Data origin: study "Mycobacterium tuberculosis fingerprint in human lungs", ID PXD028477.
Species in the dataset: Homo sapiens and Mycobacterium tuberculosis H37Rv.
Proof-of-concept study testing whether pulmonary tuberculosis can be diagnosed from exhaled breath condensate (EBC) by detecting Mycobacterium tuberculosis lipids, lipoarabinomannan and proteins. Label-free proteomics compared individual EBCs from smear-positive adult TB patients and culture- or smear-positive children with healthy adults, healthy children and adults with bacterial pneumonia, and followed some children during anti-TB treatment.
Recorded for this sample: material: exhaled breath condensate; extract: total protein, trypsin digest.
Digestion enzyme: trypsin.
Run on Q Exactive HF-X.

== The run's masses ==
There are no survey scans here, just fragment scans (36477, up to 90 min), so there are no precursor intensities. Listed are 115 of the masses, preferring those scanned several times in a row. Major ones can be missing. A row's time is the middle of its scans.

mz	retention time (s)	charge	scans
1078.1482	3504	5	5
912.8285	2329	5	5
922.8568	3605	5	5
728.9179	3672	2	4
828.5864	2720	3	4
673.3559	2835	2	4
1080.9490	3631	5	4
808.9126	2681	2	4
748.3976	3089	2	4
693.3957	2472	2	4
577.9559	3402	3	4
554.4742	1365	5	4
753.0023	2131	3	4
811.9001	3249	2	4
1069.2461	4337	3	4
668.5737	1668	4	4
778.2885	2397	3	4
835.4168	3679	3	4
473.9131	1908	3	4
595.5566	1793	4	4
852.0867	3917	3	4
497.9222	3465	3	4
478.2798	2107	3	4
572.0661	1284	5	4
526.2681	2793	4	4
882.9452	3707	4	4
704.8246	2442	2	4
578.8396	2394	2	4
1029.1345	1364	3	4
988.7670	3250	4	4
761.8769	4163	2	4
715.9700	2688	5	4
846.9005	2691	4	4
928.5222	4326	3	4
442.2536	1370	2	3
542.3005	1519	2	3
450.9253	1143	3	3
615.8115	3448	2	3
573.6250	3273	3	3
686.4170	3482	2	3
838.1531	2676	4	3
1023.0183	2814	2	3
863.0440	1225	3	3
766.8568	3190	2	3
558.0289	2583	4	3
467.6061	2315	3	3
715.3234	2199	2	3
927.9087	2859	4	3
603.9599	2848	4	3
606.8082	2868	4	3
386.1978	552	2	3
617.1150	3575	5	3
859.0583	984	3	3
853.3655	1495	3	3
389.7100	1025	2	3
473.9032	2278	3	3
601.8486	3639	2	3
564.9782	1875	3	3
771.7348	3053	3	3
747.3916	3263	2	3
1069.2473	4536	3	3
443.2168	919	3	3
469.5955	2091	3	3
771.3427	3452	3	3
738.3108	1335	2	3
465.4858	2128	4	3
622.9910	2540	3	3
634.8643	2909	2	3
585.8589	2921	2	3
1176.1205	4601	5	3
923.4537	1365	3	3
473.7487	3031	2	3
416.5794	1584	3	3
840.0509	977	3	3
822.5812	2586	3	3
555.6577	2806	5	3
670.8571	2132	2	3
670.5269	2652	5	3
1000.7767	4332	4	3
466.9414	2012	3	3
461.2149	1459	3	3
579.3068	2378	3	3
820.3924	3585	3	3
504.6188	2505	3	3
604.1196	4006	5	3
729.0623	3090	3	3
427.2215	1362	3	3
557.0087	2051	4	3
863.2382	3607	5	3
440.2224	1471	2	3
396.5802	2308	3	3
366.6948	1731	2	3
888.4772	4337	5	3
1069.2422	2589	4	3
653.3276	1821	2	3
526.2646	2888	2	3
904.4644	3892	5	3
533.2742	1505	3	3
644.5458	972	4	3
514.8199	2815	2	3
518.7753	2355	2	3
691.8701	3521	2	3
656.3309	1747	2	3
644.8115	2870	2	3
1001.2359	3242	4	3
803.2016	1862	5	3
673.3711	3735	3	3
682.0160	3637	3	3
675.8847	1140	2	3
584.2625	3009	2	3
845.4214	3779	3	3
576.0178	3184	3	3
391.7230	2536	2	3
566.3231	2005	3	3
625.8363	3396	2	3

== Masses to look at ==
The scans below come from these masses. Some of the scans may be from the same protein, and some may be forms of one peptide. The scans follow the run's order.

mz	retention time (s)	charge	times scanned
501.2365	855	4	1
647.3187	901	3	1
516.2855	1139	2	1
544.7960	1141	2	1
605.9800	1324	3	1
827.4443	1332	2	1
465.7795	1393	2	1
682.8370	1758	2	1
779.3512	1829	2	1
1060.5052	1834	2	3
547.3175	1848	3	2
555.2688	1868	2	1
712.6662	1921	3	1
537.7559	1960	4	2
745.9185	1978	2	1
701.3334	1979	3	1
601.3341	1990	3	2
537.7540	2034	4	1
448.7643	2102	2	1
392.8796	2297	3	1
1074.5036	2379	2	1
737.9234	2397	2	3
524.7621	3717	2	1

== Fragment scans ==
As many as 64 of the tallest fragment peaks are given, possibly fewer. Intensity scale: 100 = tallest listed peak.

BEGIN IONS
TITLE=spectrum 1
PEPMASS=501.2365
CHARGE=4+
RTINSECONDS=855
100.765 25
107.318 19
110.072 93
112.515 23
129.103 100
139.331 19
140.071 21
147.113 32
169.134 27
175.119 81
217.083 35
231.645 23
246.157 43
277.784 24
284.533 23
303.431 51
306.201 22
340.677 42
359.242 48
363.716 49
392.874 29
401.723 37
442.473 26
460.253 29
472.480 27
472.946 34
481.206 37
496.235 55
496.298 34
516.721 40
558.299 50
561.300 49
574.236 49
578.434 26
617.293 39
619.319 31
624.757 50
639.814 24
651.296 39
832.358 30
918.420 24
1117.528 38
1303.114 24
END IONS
Peptide: DGTRKPVTDAENC(+119.00)HLAR
Estimated probability: 0.85
Other contenders: anything else (0.15)
Annotated peaks:
175.119	y1
246.157	y2
359.242	y3
496.298	y4
832.358	y6
481.206	y7^2+
516.721	y8^2+
574.236	y9^2+
624.757	y10^2+
472.480	y16^4+
558.299	b5
110.072	imm H

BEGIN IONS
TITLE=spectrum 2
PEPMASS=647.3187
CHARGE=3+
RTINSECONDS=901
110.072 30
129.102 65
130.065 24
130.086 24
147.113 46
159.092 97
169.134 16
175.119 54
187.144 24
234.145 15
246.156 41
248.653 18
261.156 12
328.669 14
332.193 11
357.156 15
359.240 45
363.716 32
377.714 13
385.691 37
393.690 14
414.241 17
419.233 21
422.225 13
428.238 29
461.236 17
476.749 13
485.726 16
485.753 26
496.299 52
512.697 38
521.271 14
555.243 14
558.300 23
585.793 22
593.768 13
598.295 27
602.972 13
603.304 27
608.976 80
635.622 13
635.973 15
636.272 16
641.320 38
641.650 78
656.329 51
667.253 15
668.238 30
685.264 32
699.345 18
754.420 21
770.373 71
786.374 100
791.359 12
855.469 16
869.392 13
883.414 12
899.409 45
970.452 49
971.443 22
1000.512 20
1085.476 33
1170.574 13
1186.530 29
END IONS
Compared with scan 1, the neutral mass is about 61.98 Da lighter. Shared peaks include scan 1's b5, y1, y2, y3 and y4. Moved by the same mass, divided by the ion's charge: scan 1's y6 to 770.373, y8^2+ to 485.726, y10^2+ to 593.768.
Peptide: DGTRKPVTDAENC(+57.02)HLAR
Estimated probability: 0.99
Annotated peaks:
175.119	y1
246.156	y2
359.240	y3
496.299	y4
248.653	y4^2+
656.329	y5
328.669	y5^2+
770.373	y6
385.691	y6^2+
899.409	y7
970.452	y8
485.726	y8^2+
1085.476	y9
1186.530	y10
593.768	y10^2+
608.976	y16^3+
558.300	b5
754.420	b7
377.714	b7^2+
855.469	b8
428.238	b8^2+
485.753	b9^2+
521.271	b10^2+
1170.574	b11
585.793	b11^2+
791.359	b14^2+
883.414	b16^2+
419.233	b8-18^2+
476.749	b9-18^2+
641.320	prec-18^3+
110.072	imm H
641.650	prec-18^3+ iso1

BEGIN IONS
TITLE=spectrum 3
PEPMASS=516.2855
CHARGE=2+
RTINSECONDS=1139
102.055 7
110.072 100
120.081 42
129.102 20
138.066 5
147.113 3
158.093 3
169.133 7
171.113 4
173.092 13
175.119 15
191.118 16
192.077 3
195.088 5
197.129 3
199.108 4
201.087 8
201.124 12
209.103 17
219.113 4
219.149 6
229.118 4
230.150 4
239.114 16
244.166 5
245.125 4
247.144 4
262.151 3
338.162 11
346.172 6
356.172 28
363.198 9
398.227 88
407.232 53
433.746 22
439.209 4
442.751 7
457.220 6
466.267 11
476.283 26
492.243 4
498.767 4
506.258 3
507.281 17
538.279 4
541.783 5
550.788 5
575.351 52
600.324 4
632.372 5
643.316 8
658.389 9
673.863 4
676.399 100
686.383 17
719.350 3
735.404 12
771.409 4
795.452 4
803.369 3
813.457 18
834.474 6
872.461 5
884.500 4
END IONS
Peptide: FAHTVITSR
Estimated probability: 0.99
Annotated peaks:
175.119	y1
262.151	y2
363.198	y3
476.283	y4
575.351	y5
676.399	y6
813.457	y7
407.232	y7^2+
884.500	y8
442.751	y8^2+
219.113	b2
356.172	b3
457.220	b4
158.093	y1-17
245.125	y2-17
346.172	y3-17
658.389	y6-18
795.452	y7-18
398.227	y7-18^2+
433.746	y8-18^2+
338.162	b3-18
439.209	b4-18
538.279	b5-18
191.118	a2
507.281	prec-18^2+
201.124	int(TV)
209.103	int(AH)
239.114	int(HT)
110.072	imm H
120.081	imm F

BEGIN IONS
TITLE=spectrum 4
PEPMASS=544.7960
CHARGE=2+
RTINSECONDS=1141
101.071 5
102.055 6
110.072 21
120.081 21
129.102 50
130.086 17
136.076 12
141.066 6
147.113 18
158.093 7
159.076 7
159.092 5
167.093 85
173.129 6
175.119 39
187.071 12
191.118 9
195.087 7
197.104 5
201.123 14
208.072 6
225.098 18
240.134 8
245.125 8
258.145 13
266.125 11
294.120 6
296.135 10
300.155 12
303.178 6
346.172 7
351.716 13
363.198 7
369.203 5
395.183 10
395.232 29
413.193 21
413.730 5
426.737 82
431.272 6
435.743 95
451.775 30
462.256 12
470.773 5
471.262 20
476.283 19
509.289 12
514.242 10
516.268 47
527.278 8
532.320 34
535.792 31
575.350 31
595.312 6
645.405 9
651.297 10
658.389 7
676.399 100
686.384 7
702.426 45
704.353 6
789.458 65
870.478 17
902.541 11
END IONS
Relative to scan 3, the neutral mass is about 57.02 Da heavier. Recurring here: that scan's y1, y3, y4, y5 and y6. Shifted by that mass, divided by the ion's charge: that scan's b3 to 413.193, b4 to 514.242, y7 to 870.478, y7^2+ to 435.743, y8^2+ to 471.262.
Peptide: FAH(+57.02)TVITSR
Estimated probability: 0.90
Annotated peaks:
175.119	y1
363.198	y3
476.283	y4
575.350	y5
676.399	y6
870.478	y7
435.743	y7^2+
471.262	y8^2+
413.193	b3
514.242	b4
158.093	y1-17
245.125	y2-17
346.172	y3-17
658.389	y6-18
426.737	y7-18^2+
462.256	y8-18^2+
395.183	b3-18
191.118	a2
535.792	prec-18^2+
173.129	int(TV-28)
201.123	int(TV)
266.125	int(AH(+57.02))
296.135	int(H(+57.02)T)
110.072	imm H
120.081	imm F

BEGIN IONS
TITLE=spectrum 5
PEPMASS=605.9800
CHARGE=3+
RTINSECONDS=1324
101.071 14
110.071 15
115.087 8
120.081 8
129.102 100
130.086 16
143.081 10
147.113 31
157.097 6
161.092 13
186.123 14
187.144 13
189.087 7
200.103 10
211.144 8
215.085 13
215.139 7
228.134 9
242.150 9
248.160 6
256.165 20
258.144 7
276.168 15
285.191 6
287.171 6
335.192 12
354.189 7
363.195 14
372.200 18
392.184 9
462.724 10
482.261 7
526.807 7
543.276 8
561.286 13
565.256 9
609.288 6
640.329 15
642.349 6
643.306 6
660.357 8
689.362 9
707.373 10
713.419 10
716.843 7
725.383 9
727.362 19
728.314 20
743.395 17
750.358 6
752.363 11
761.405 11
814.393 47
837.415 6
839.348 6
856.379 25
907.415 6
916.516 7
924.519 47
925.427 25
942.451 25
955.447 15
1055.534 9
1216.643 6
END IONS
Peptide: K(+162.05)AAQVTIQSSGTFSTK
Estimated probability: 0.85
Other contenders: anything else (0.15)
Annotated peaks:
147.113	y1
248.160	y2
335.192	y3
482.261	y4
640.329	y6
727.362	y7
814.393	y8
942.451	y9
1055.534	y10
561.286	b4
660.357	b5
761.405	b6
129.102	y1-18
130.086	y1-17
925.427	y9-17
462.724	y9-18^2+
543.276	b4-18
642.349	b5-18
743.395	b6-18
372.200	b6-18^2+
101.071	imm Q
120.081	imm F

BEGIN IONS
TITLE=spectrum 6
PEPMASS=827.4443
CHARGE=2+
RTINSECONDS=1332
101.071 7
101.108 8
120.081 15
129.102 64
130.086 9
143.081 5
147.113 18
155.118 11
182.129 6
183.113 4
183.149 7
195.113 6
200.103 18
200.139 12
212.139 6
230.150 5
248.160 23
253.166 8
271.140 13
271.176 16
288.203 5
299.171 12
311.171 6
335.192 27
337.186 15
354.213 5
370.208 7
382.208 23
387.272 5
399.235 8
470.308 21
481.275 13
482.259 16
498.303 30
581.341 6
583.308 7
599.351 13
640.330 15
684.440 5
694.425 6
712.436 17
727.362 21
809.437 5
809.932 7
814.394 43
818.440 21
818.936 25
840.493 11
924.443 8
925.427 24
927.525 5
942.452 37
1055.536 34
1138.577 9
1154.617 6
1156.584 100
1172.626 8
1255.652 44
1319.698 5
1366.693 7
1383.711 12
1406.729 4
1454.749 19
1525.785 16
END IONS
Compared with scan 5, this peptide measures about 162.04 Da lighter. The peaks in common include that scan's y2, y3, y4, y6, y7, y8, y9 and y10. Shifted by that mass: that scan's b4 to 399.235, b5 to 498.303, b6 to 599.351.
Peptide: KAAQVTIQSSGTFSTK
Estimated probability: 0.99
Annotated peaks:
147.113	y1
248.160	y2
335.192	y3
482.259	y4
583.308	y5
640.330	y6
727.362	y7
814.394	y8
942.452	y9
1055.536	y10
1156.584	y11
1255.652	y12
1383.711	y13
1454.749	y14
1525.785	y15
200.139	b2
271.176	b3
399.235	b4
498.303	b5
599.351	b6
712.436	b7
840.493	b8
927.525	b9
1172.626	b12
1319.698	b13
1406.729	b14
129.102	y1-18
130.086	y1-17
230.150	y2-18
924.443	y9-18
925.427	y9-17
1138.577	y11-18
1366.693	y13-17
182.129	b2-18
183.113	b2-17
253.166	b3-18
382.208	b4-17
481.275	b5-17
581.341	b6-18
694.425	b7-18
1154.617	b12-18
101.108	a1
470.308	a5
684.440	a7
818.440	prec-18^2+
818.936	prec-17^2+
143.081	int(AA)
200.103	int(AQ)
271.140	int(AAQ)
299.171	int(AQV)
370.208	int(AAQV)
101.071	imm Q
120.081	imm F

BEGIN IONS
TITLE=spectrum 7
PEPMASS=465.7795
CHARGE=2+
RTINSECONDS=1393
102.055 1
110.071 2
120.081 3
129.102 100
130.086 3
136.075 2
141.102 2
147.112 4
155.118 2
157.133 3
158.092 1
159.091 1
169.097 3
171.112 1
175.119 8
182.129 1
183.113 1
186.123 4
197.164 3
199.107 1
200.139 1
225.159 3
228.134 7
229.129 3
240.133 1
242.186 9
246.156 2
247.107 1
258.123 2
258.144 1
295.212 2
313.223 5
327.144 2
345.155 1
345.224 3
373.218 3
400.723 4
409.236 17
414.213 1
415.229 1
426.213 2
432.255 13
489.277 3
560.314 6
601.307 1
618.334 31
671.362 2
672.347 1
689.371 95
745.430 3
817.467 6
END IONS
Peptide: LKAWSVAR
Estimated probability: 0.99
Annotated peaks:
175.119	y1
246.156	y2
345.224	y3
432.255	y4
618.334	y5
689.371	y6
817.467	y7
409.236	y7^2+
242.186	b2
313.223	b3
158.092	y1-17
229.129	y2-17
415.229	y4-17
601.307	y5-17
671.362	y6-18
672.347	y6-17
400.723	y7-17^2+
225.159	b2-17
295.212	b3-18
171.112	int(VA)
200.139	int(KA)
240.133	int(SVA-18)
258.123	int(AW)
258.144	int(SVA)
327.144	int(AWS-18)
345.155	int(AWS)
159.091	imm W

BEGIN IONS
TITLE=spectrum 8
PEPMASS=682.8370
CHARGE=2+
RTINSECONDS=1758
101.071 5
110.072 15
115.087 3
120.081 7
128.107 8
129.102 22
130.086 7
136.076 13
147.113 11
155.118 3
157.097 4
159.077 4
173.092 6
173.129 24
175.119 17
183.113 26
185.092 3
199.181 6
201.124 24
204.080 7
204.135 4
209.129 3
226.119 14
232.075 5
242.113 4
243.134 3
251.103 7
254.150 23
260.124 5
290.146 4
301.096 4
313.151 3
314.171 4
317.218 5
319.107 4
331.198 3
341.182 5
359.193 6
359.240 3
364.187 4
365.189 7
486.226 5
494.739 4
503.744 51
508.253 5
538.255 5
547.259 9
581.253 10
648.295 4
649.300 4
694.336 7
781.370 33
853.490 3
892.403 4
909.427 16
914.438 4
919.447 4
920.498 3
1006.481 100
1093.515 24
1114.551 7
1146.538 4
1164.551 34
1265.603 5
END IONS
Peptide: VTASPQSLC(+119.00)ALR
Estimated probability: 0.90
Annotated peaks:
175.119	y1
359.240	y3
581.253	y4
694.336	y5
781.370	y6
909.427	y7
1006.481	y8
503.744	y8^2+
1093.515	y9
547.259	y9^2+
1164.551	y10
1265.603	y11
201.124	b2
359.193	b4
892.403	y7-17
494.739	y8-18^2+
538.255	y9-18^2+
1146.538	y10-18
183.113	b2-18
254.150	b3-18
341.182	b4-18
173.129	a2
331.198	a4
157.097	int(SP-28)
159.077	int(AS)
173.092	int(TA)
185.092	int(SP)
226.119	int(PQ)
242.113	int(TAS-18)
260.124	int(TAS)
313.151	int(SPQ)
101.071	imm Q

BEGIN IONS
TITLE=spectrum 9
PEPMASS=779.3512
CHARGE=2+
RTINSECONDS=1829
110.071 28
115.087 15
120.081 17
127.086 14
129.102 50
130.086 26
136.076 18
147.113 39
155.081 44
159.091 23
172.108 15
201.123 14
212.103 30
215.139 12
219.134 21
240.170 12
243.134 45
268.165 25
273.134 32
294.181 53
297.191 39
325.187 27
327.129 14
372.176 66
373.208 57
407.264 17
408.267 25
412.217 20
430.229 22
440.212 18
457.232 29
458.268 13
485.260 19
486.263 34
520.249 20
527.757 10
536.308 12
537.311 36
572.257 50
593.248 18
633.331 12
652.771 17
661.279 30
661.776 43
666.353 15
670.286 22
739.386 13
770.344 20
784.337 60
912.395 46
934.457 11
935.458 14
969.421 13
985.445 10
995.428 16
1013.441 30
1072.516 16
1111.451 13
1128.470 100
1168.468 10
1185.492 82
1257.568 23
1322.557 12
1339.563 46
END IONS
Peptide: NWRDPDQTDGPGLS
Estimated probability: 0.99
Annotated peaks:
219.134	y2
373.208	y4
430.229	y5
1257.568	y12
457.232	b3
572.257	b4
784.337	b6
912.395	b7
1013.441	b8
1128.470	b9
1185.492	b10
593.248	b10^2+
1339.563	b12
670.286	b12^2+
201.123	y2-18
412.217	y5-18
969.421	y10-17
995.428	b8-18
1111.451	b9-17
1168.468	b10-17
661.279	b12-18^2+
661.776	b12-17^2+
273.134	a2
985.445	a8
770.344	prec-18^2+
127.086	int(GP-28)
155.081	int(GP)
212.103	int(GPG)
268.165	int(PGL)
325.187	int(GPGL)
327.129	int(DGPG)
159.091	imm W

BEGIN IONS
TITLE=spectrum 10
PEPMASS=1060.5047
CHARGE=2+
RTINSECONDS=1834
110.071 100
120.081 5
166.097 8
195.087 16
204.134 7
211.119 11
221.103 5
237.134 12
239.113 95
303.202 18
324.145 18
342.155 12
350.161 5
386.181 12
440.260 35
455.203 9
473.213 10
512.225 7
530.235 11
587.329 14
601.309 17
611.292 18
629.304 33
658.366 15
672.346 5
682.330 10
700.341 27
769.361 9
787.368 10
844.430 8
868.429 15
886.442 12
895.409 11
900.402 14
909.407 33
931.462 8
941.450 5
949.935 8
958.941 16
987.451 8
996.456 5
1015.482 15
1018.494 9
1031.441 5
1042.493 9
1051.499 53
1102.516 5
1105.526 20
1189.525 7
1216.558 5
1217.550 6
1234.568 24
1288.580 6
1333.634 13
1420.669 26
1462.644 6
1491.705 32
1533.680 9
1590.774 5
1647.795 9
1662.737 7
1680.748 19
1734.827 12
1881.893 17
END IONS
Peptide: HTFSGVASVESSSGEAFHVGK
Estimated probability: 0.99
Annotated peaks:
204.134	y2
303.202	y3
440.260	y4
587.329	y5
658.366	y6
844.430	y8
931.462	y9
1018.494	y10
1105.526	y11
1234.568	y12
1333.634	y13
1420.669	y14
1491.705	y15
1590.774	y16
1647.795	y17
1734.827	y18
1881.893	y19
941.450	y19^2+
239.113	b2
386.181	b3
473.213	b4
530.235	b5
629.304	b6
700.341	b7
787.368	b8
886.442	b9
1015.482	b10
1102.516	b11
1462.644	b15
1533.680	b16
1680.748	b17
909.407	b18^2+
958.941	b19^2+
987.451	b20^2+
1216.558	y12-18
1217.550	y12-17
221.103	b2-18
455.203	b4-18
512.225	b5-18
611.292	b6-18
682.330	b7-18
769.361	b8-18
868.429	b9-18
1662.737	b17-18
900.402	b18-18^2+
949.935	b19-18^2+
211.119	a2
601.309	a6
672.346	a7
1051.499	prec-18^2+
237.134	int(HV)
110.071	imm H
120.081	imm F

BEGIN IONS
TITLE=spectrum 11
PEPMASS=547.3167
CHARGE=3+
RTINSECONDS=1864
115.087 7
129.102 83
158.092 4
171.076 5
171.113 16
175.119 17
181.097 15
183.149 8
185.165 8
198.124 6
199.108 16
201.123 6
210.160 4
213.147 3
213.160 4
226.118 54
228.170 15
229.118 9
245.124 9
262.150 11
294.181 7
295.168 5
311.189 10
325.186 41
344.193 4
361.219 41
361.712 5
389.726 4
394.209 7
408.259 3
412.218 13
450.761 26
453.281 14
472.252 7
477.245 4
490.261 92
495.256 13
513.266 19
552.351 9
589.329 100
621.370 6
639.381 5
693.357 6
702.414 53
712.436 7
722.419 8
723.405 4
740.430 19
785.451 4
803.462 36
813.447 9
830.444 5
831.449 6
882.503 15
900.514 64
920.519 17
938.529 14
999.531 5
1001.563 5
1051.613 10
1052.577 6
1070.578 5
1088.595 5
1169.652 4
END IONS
Peptide: KVPQVSTPTLVEVSR
Estimated probability: 0.99
Annotated peaks:
175.119	y1
262.150	y2
361.219	y3
490.261	y4
589.329	y5
295.168	y5^2+
702.414	y6
803.462	y7
900.514	y8
450.761	y8^2+
1001.563	y9
1088.595	y10
228.170	b2
453.281	b4
552.351	b5
639.381	b6
740.430	b7
938.529	b9
1051.613	b10
158.092	y1-17
245.124	y2-17
344.193	y3-17
472.252	y4-18
785.451	y7-18
882.503	y8-18
1070.578	y10-18
1169.652	y11-18
210.160	b2-18
621.370	b6-18
311.189	b6-18^2+
722.419	b7-18
723.405	b7-17
361.712	b7-18^2+
920.519	b9-18
712.436	a7
171.113	int(TP-28)
181.097	int(TP-18)
185.165	int(LV-28)
198.124	int(PQ-28)
199.108	int(TP)
201.123	int(VE-28)
213.160	int(LV)
226.118	int(PQ)
229.118	int(VE)
325.186	int(VPQ)
412.218	int(PQVS)
513.266	int(PQVST)

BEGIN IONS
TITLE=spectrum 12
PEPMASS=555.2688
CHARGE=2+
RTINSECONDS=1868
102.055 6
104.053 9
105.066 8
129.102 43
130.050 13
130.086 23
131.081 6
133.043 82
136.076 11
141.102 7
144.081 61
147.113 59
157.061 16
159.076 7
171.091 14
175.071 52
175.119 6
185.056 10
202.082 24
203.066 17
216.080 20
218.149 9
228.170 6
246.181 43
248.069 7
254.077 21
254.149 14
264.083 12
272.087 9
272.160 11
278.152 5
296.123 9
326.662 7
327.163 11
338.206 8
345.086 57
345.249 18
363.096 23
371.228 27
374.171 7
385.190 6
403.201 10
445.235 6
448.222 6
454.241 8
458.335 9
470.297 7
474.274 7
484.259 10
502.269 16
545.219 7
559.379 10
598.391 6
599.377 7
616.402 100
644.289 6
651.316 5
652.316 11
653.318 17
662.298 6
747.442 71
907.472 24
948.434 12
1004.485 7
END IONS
Peptide: DSC(+57.02)MGTLVVK
Estimated probability: 0.99
Annotated peaks:
147.113	y1
246.181	y2
345.249	y3
458.335	y4
559.379	y5
616.402	y6
747.442	y7
907.472	y8
454.241	y8^2+
203.066	b2
363.096	b3
129.102	y1-18
130.086	y1-17
228.170	y2-18
598.391	y6-18
599.377	y6-17
445.235	y8-18^2+
185.056	b2-18
345.086	b3-18
175.071	a2
131.081	int(GT-28)
159.076	int(GT)
248.069	int(SC(+57.02))
254.149	int(GTL-18)
272.160	int(GTL)
371.228	int(GTLV)
403.201	int(MGTL)
104.053	imm M
133.043	imm C(cam)

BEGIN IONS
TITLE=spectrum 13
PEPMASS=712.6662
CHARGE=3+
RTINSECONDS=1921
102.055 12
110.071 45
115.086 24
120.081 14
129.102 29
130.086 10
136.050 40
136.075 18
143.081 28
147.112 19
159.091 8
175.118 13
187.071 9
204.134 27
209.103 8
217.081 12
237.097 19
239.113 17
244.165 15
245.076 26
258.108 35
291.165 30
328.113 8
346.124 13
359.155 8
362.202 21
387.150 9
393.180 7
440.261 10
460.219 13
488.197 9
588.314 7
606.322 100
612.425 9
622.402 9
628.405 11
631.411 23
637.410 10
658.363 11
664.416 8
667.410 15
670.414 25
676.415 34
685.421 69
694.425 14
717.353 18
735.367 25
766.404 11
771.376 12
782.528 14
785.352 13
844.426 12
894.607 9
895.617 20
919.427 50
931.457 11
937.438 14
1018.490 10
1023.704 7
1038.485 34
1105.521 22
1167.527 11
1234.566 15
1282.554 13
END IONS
Peptide: not identified

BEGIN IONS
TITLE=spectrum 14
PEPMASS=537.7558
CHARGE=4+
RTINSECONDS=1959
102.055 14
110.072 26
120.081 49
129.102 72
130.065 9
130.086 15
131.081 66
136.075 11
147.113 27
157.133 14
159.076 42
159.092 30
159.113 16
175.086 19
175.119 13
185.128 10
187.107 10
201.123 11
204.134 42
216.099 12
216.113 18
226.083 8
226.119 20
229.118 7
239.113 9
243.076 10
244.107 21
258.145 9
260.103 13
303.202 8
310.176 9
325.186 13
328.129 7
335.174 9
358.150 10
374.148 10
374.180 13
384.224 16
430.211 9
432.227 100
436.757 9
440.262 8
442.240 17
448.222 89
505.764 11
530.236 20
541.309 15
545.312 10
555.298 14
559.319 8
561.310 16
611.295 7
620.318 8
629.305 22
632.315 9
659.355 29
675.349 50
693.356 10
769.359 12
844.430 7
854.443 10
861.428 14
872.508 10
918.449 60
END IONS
Peptide: HTFSGVASVESSS(+27.99)GEAFHVGK
Estimated probability: 0.10
Other contenders: HTFSGVASVES(+27.99)SSGEAFHVGK (0.10); HTFSGVASVESS(+27.99)SGEAFHVGK (0.10); anything else (0.70)
Annotated peaks (top candidate):
147.113	y1
204.134	y2
303.202	y3
440.262	y4
844.430	y8
239.113	b2
530.236	b5
629.305	b6
129.102	y1-18
130.086	y1-17
187.107	y2-17
611.295	b6-18
769.359	b8-18
258.145	int(VAS)
102.055	imm E
110.072	imm H
120.081	imm F

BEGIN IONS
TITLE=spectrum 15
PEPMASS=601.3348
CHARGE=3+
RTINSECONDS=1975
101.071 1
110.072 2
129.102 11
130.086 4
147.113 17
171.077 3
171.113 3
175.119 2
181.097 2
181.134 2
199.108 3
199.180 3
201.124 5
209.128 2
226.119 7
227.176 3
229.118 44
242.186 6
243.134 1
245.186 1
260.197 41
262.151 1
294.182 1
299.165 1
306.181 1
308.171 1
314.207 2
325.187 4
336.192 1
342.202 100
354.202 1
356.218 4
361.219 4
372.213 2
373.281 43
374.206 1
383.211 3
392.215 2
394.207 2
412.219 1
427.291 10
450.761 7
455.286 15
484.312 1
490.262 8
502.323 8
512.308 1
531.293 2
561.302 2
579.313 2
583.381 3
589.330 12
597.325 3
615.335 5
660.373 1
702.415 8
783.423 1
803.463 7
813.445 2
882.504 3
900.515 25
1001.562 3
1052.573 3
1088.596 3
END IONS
Relative to scan 11, this peptide measures about 162.05 Da heavier. Shared peaks include scan 11's y4, y5, y6, y7, y8, y8^2+, y9 and y10. Shifted by that mass: that scan's b4 to 615.335.
Peptide: K(+162.05)VPQVSTPTLVEVSR
Estimated probability: 0.90
Annotated peaks:
175.119	y1
262.151	y2
361.219	y3
490.262	y4
589.330	y5
702.415	y6
803.463	y7
900.515	y8
450.761	y8^2+
1001.562	y9
1088.596	y10
615.335	b4
308.171	b4^2+
882.504	y8-18
372.213	b2-18
597.325	b4-18
299.165	b4-18^2+
783.423	b6-18
392.215	b6-18^2+
314.207	int(TLV)
325.187	int(VPQ)
342.202	int(LVE)
412.219	int(PQVS)
101.071	imm Q

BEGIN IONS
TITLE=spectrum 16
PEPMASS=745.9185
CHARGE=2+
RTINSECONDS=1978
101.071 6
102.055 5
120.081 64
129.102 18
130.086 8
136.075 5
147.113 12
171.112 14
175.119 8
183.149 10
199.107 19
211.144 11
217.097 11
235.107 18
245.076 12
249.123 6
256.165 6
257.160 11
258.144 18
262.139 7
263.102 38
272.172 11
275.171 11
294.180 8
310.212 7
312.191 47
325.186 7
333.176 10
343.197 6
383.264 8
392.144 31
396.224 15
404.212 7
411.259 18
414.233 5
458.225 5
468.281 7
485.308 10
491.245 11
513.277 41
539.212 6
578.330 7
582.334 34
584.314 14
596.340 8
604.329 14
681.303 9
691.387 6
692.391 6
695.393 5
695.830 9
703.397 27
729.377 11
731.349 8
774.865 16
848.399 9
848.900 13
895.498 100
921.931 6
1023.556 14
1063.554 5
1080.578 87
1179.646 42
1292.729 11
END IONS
Peptide: TPIVGQP(+15.99)SIPGGPVR
Estimated probability: 0.60
Other contenders: TPIVGQPSIP(+15.99)GGPVR (0.10); anything else (0.30)
Annotated peaks (top candidate):
175.119	y1
582.334	y6
895.498	y9
1023.556	y10
1080.578	y11
1179.646	y12
1292.729	y13
695.393	y14^2+
199.107	b2
312.191	b3
411.259	b4
468.281	b5
596.340	b6
257.160	y2-17
1063.554	y11-17
294.180	b3-18
578.330	b6-18
171.112	a2
383.264	a4
183.149	int(PI-28)
211.144	int(PI)
310.212	int(PIV)
325.186	int(IPGG)
101.071	imm Q

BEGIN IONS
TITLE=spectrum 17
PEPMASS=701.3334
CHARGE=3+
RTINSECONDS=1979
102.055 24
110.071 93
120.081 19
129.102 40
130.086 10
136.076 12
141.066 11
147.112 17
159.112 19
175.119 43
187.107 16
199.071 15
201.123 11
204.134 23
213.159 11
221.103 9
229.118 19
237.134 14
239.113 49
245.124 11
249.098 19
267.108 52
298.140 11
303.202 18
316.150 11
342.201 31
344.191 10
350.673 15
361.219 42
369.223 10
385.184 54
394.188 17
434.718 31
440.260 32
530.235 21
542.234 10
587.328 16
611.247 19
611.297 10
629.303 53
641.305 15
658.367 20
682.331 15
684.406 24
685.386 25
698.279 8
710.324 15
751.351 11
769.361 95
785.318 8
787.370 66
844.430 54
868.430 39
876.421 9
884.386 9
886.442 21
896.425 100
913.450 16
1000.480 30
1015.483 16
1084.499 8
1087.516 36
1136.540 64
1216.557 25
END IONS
Relative to scan 10, this peptide measures about 18.02 Da lighter. Recurring here: scan 10's b9, b10, y2, y3, y4, y5, y6 and y8. Shifted by that mass: that scan's y9 to 913.450, y10 to 1000.480, y11 to 1087.516, y12 to 1216.557.
Peptide: HTFSGVASVESSS(-18.01)GEAFHVGK
Estimated probability: 0.80
Other contenders: HTFSGVASVESS(-18.01)SGEAFHVGK (0.05); anything else (0.15)
Annotated peaks (top candidate):
147.112	y1
204.134	y2
303.202	y3
440.260	y4
587.328	y5
658.367	y6
844.430	y8
913.450	y9
1000.480	y10
1087.516	y11
1216.557	y12
239.113	b2
530.235	b5
629.303	b6
350.673	b7^2+
787.370	b8
394.188	b8^2+
886.442	b9
1015.483	b10
129.102	y1-18
130.086	y1-17
187.107	y2-17
896.425	y9-17
221.103	b2-18
611.297	b6-18
682.331	b7-18
769.361	b8-18
385.184	b8-18^2+
868.430	b9-18
434.718	b9-18^2+
1084.499	b11-18
201.123	int(VE-28)
229.118	int(VE)
237.134	int(HV)
298.140	int(SVE-18)
316.150	int(SVE)
102.055	imm E
110.071	imm H
120.081	imm F

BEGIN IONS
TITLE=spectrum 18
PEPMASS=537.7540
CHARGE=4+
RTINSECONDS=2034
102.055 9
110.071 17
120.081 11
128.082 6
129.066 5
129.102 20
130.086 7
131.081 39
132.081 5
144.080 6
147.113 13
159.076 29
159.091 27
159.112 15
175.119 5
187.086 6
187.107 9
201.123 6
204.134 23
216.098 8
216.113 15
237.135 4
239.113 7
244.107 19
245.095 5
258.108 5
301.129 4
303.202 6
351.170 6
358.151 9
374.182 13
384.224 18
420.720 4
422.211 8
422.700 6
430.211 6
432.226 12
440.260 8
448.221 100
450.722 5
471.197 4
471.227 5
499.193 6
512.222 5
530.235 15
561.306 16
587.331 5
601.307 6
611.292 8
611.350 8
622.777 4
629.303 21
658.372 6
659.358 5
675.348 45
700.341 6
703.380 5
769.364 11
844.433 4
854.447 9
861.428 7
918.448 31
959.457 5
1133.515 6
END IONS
Against scan 10, the neutral mass is about 27.99 Da heavier. The peaks in common include that scan's b6, b7, y2, y3, y4, y5, y6 and y8. Shifted by that mass: that scan's y9 to 959.457, y11 to 1133.515.
Peptide: HTFSGVASVESSS(+27.99)GEAFHVGK
Estimated probability: 0.80
Other contenders: HTFSGVASVES(+27.99)SSGEAFHVGK (0.05); HTFSGVASVESS(+27.99)SGEAFHVGK (0.05)
Annotated peaks (top candidate):
147.113	y1
204.134	y2
303.202	y3
440.260	y4
587.331	y5
658.372	y6
844.433	y8
959.457	y9
1133.515	y11
239.113	b2
530.235	b5
629.303	b6
700.341	b7
129.102	y1-18
130.086	y1-17
187.107	y2-17
471.227	y9-18^2+
622.777	y12-18^2+
512.222	b5-18
611.292	b6-18
769.364	b8-18
601.307	a6
258.108	int(GEA)
102.055	imm E
110.071	imm H
120.081	imm F

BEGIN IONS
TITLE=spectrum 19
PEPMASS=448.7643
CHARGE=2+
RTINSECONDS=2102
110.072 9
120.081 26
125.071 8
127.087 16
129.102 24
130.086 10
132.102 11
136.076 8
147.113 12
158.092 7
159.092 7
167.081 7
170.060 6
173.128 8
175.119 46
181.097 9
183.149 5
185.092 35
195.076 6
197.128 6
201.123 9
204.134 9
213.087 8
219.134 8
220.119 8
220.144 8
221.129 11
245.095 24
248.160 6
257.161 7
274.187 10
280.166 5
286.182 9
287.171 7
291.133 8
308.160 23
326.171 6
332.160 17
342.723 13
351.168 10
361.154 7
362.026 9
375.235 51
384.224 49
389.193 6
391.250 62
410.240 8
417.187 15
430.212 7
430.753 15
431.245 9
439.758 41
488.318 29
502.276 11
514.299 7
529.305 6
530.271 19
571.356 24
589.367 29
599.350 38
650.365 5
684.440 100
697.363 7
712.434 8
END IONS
Peptide: DPLT(-18.01)ITVR
Estimated probability: 0.90
Annotated peaks:
175.119	y1
274.187	y2
375.235	y3
488.318	y4
571.356	y5
286.182	y5^2+
684.440	y6
342.723	y6^2+
391.250	y7^2+
213.087	b2
326.171	b3
158.092	y1-17
257.161	y2-17
195.076	b2-18
308.160	b3-18
185.092	a2
439.758	prec-18^2+
173.128	int(TV-28)
197.128	int(LT(-18.01))
201.123	int(TV)

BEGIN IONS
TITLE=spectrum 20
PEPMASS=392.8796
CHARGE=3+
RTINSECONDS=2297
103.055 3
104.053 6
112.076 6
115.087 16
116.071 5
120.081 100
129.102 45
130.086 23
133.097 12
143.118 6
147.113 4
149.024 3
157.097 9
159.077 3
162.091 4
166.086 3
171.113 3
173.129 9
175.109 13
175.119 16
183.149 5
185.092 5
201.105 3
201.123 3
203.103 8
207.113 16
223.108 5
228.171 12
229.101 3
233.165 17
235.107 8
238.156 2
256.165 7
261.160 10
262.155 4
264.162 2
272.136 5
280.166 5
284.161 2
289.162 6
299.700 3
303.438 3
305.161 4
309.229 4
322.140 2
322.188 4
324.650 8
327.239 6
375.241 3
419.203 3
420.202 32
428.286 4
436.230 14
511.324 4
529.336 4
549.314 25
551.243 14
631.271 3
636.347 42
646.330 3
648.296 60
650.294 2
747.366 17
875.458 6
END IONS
Peptide: TTVKVPMMNR
Estimated probability: 0.99
Annotated peaks:
175.119	y1
289.162	y2
420.202	y3
551.243	y4
648.296	y5
324.650	y5^2+
747.366	y6
875.458	y7
203.103	b2
529.336	b5
272.136	y2-17
631.271	y5-17
185.092	b2-18
284.161	b3-18
511.324	b5-18
256.165	b5-18^2+
175.109	a2
327.239	int(VKV)
428.286	int(TVKV)
104.053	imm M

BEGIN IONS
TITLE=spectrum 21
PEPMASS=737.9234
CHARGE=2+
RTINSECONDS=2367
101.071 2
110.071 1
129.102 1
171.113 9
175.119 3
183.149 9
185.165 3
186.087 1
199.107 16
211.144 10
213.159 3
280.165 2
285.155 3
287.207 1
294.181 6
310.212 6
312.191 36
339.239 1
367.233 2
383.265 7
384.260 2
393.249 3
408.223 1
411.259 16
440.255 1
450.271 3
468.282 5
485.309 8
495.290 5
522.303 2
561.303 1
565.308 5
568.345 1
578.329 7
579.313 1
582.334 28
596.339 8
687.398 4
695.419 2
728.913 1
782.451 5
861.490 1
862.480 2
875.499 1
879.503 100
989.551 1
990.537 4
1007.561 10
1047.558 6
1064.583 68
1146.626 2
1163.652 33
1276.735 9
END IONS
Peptide: TPIVGQPSIPGGPVR
Estimated probability: 0.99
Annotated peaks:
175.119	y1
582.334	y6
695.419	y7
782.451	y8
879.503	y9
440.255	y9^2+
1007.561	y10
1064.583	y11
1163.652	y12
1276.735	y13
687.398	y14^2+
199.107	b2
312.191	b3
411.259	b4
468.282	b5
596.339	b6
565.308	y6-17
861.490	y9-18
862.480	y9-17
989.551	y10-18
990.537	y10-17
1047.558	y11-17
1146.626	y12-17
294.181	b3-18
393.249	b4-18
450.271	b5-18
578.329	b6-18
579.313	b6-17
875.499	b9-18
171.113	a2
383.265	a4
568.345	a6
728.913	prec-18^2+
183.149	int(PI-28)
185.165	int(IV-28)
186.087	int(GQ)
211.144	int(PI)
213.159	int(IV)
285.155	int(VGQ)
310.212	int(PIV)
367.233	int(PIVG)
408.223	int(PGGPV)
495.290	int(PIVGQ)
101.071	imm Q

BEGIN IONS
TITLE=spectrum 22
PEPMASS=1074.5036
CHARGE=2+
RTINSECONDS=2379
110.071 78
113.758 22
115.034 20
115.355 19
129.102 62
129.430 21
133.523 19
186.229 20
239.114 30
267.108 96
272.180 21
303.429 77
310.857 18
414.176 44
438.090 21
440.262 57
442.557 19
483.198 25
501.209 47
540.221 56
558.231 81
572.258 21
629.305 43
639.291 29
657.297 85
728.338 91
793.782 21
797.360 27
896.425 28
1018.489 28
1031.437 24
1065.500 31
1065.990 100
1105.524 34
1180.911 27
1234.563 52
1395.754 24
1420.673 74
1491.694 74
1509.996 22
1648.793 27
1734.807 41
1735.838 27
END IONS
Against scan 10, this peptide measures about 28.00 Da heavier. Shared peaks include that scan's y4, y10, y11, y12, y14, y15 and y18. Shifted by that mass: scan 10's b2 to 267.108, b3 to 414.176, b4 to 501.209, b5 to 558.231, b6 to 657.297.
Peptide: (+27.99)-HTFSGVASVESSSGEAFHVGK
Estimated probability: 0.90
Annotated peaks:
440.262	y4
1018.489	y10
1105.524	y11
1234.563	y12
1420.673	y14
1491.694	y15
1734.807	y18
267.108	b2
414.176	b3
501.209	b4
558.231	b5
657.297	b6
728.338	b7
129.102	y1-18
483.198	b4-18
540.221	b5-18
639.291	b6-18
797.360	b8-18
896.425	b9-18
239.114	a2
629.305	a6
1065.500	prec-18^2+
1065.990	prec-17^2+
110.071	imm H

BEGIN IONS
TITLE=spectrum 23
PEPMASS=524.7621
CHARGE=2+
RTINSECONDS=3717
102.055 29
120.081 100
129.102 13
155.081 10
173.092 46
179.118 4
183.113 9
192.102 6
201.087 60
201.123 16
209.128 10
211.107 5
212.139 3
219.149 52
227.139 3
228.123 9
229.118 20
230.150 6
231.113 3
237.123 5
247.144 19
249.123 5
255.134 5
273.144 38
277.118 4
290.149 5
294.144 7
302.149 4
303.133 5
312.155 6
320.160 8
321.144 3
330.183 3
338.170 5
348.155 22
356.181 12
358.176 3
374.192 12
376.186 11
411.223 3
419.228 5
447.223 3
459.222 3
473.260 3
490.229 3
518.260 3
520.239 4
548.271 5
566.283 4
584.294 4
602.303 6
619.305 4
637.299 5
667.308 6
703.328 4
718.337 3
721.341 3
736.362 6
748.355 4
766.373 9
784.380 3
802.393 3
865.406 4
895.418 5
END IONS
Peptide: unassigned

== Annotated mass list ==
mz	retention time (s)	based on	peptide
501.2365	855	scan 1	DGTRKPVTDAENC(+119.00)HLAR
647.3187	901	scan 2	DGTRKPVTDAENC(+57.02)HLAR
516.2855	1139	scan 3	FAHTVITSR
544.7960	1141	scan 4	FAH(+57.02)TVITSR
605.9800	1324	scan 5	K(+162.05)AAQVTIQSSGTFSTK
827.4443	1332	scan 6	KAAQVTIQSSGTFSTK
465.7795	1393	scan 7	LKAWSVAR
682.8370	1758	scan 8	VTASPQSLC(+119.00)ALR
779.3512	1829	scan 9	NWRDPDQTDGPGLS
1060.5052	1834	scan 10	HTFSGVASVESSSGEAFHVGK
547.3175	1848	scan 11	KVPQVSTPTLVEVSR
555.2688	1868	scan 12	DSC(+57.02)MGTLVVK
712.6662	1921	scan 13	unknown
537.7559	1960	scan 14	HTFSGVASVESSS(+27.99)GEAFHVGK (only a guess)
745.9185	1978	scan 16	TPIVGQP(+15.99)SIPGGPVR (uncertain)
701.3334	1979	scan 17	HTFSGVASVESSS(-18.01)GEAFHVGK (site uncertain)
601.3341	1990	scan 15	K(+162.05)VPQVSTPTLVEVSR
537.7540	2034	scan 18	HTFSGVASVESSS(+27.99)GEAFHVGK (site uncertain)
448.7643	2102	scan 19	DPLT(-18.01)ITVR
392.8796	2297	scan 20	TTVKVPMMNR
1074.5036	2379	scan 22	(+27.99)-HTFSGVASVESSSGEAFHVGK
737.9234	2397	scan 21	TPIVGQPSIPGGPVR
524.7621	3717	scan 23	unknown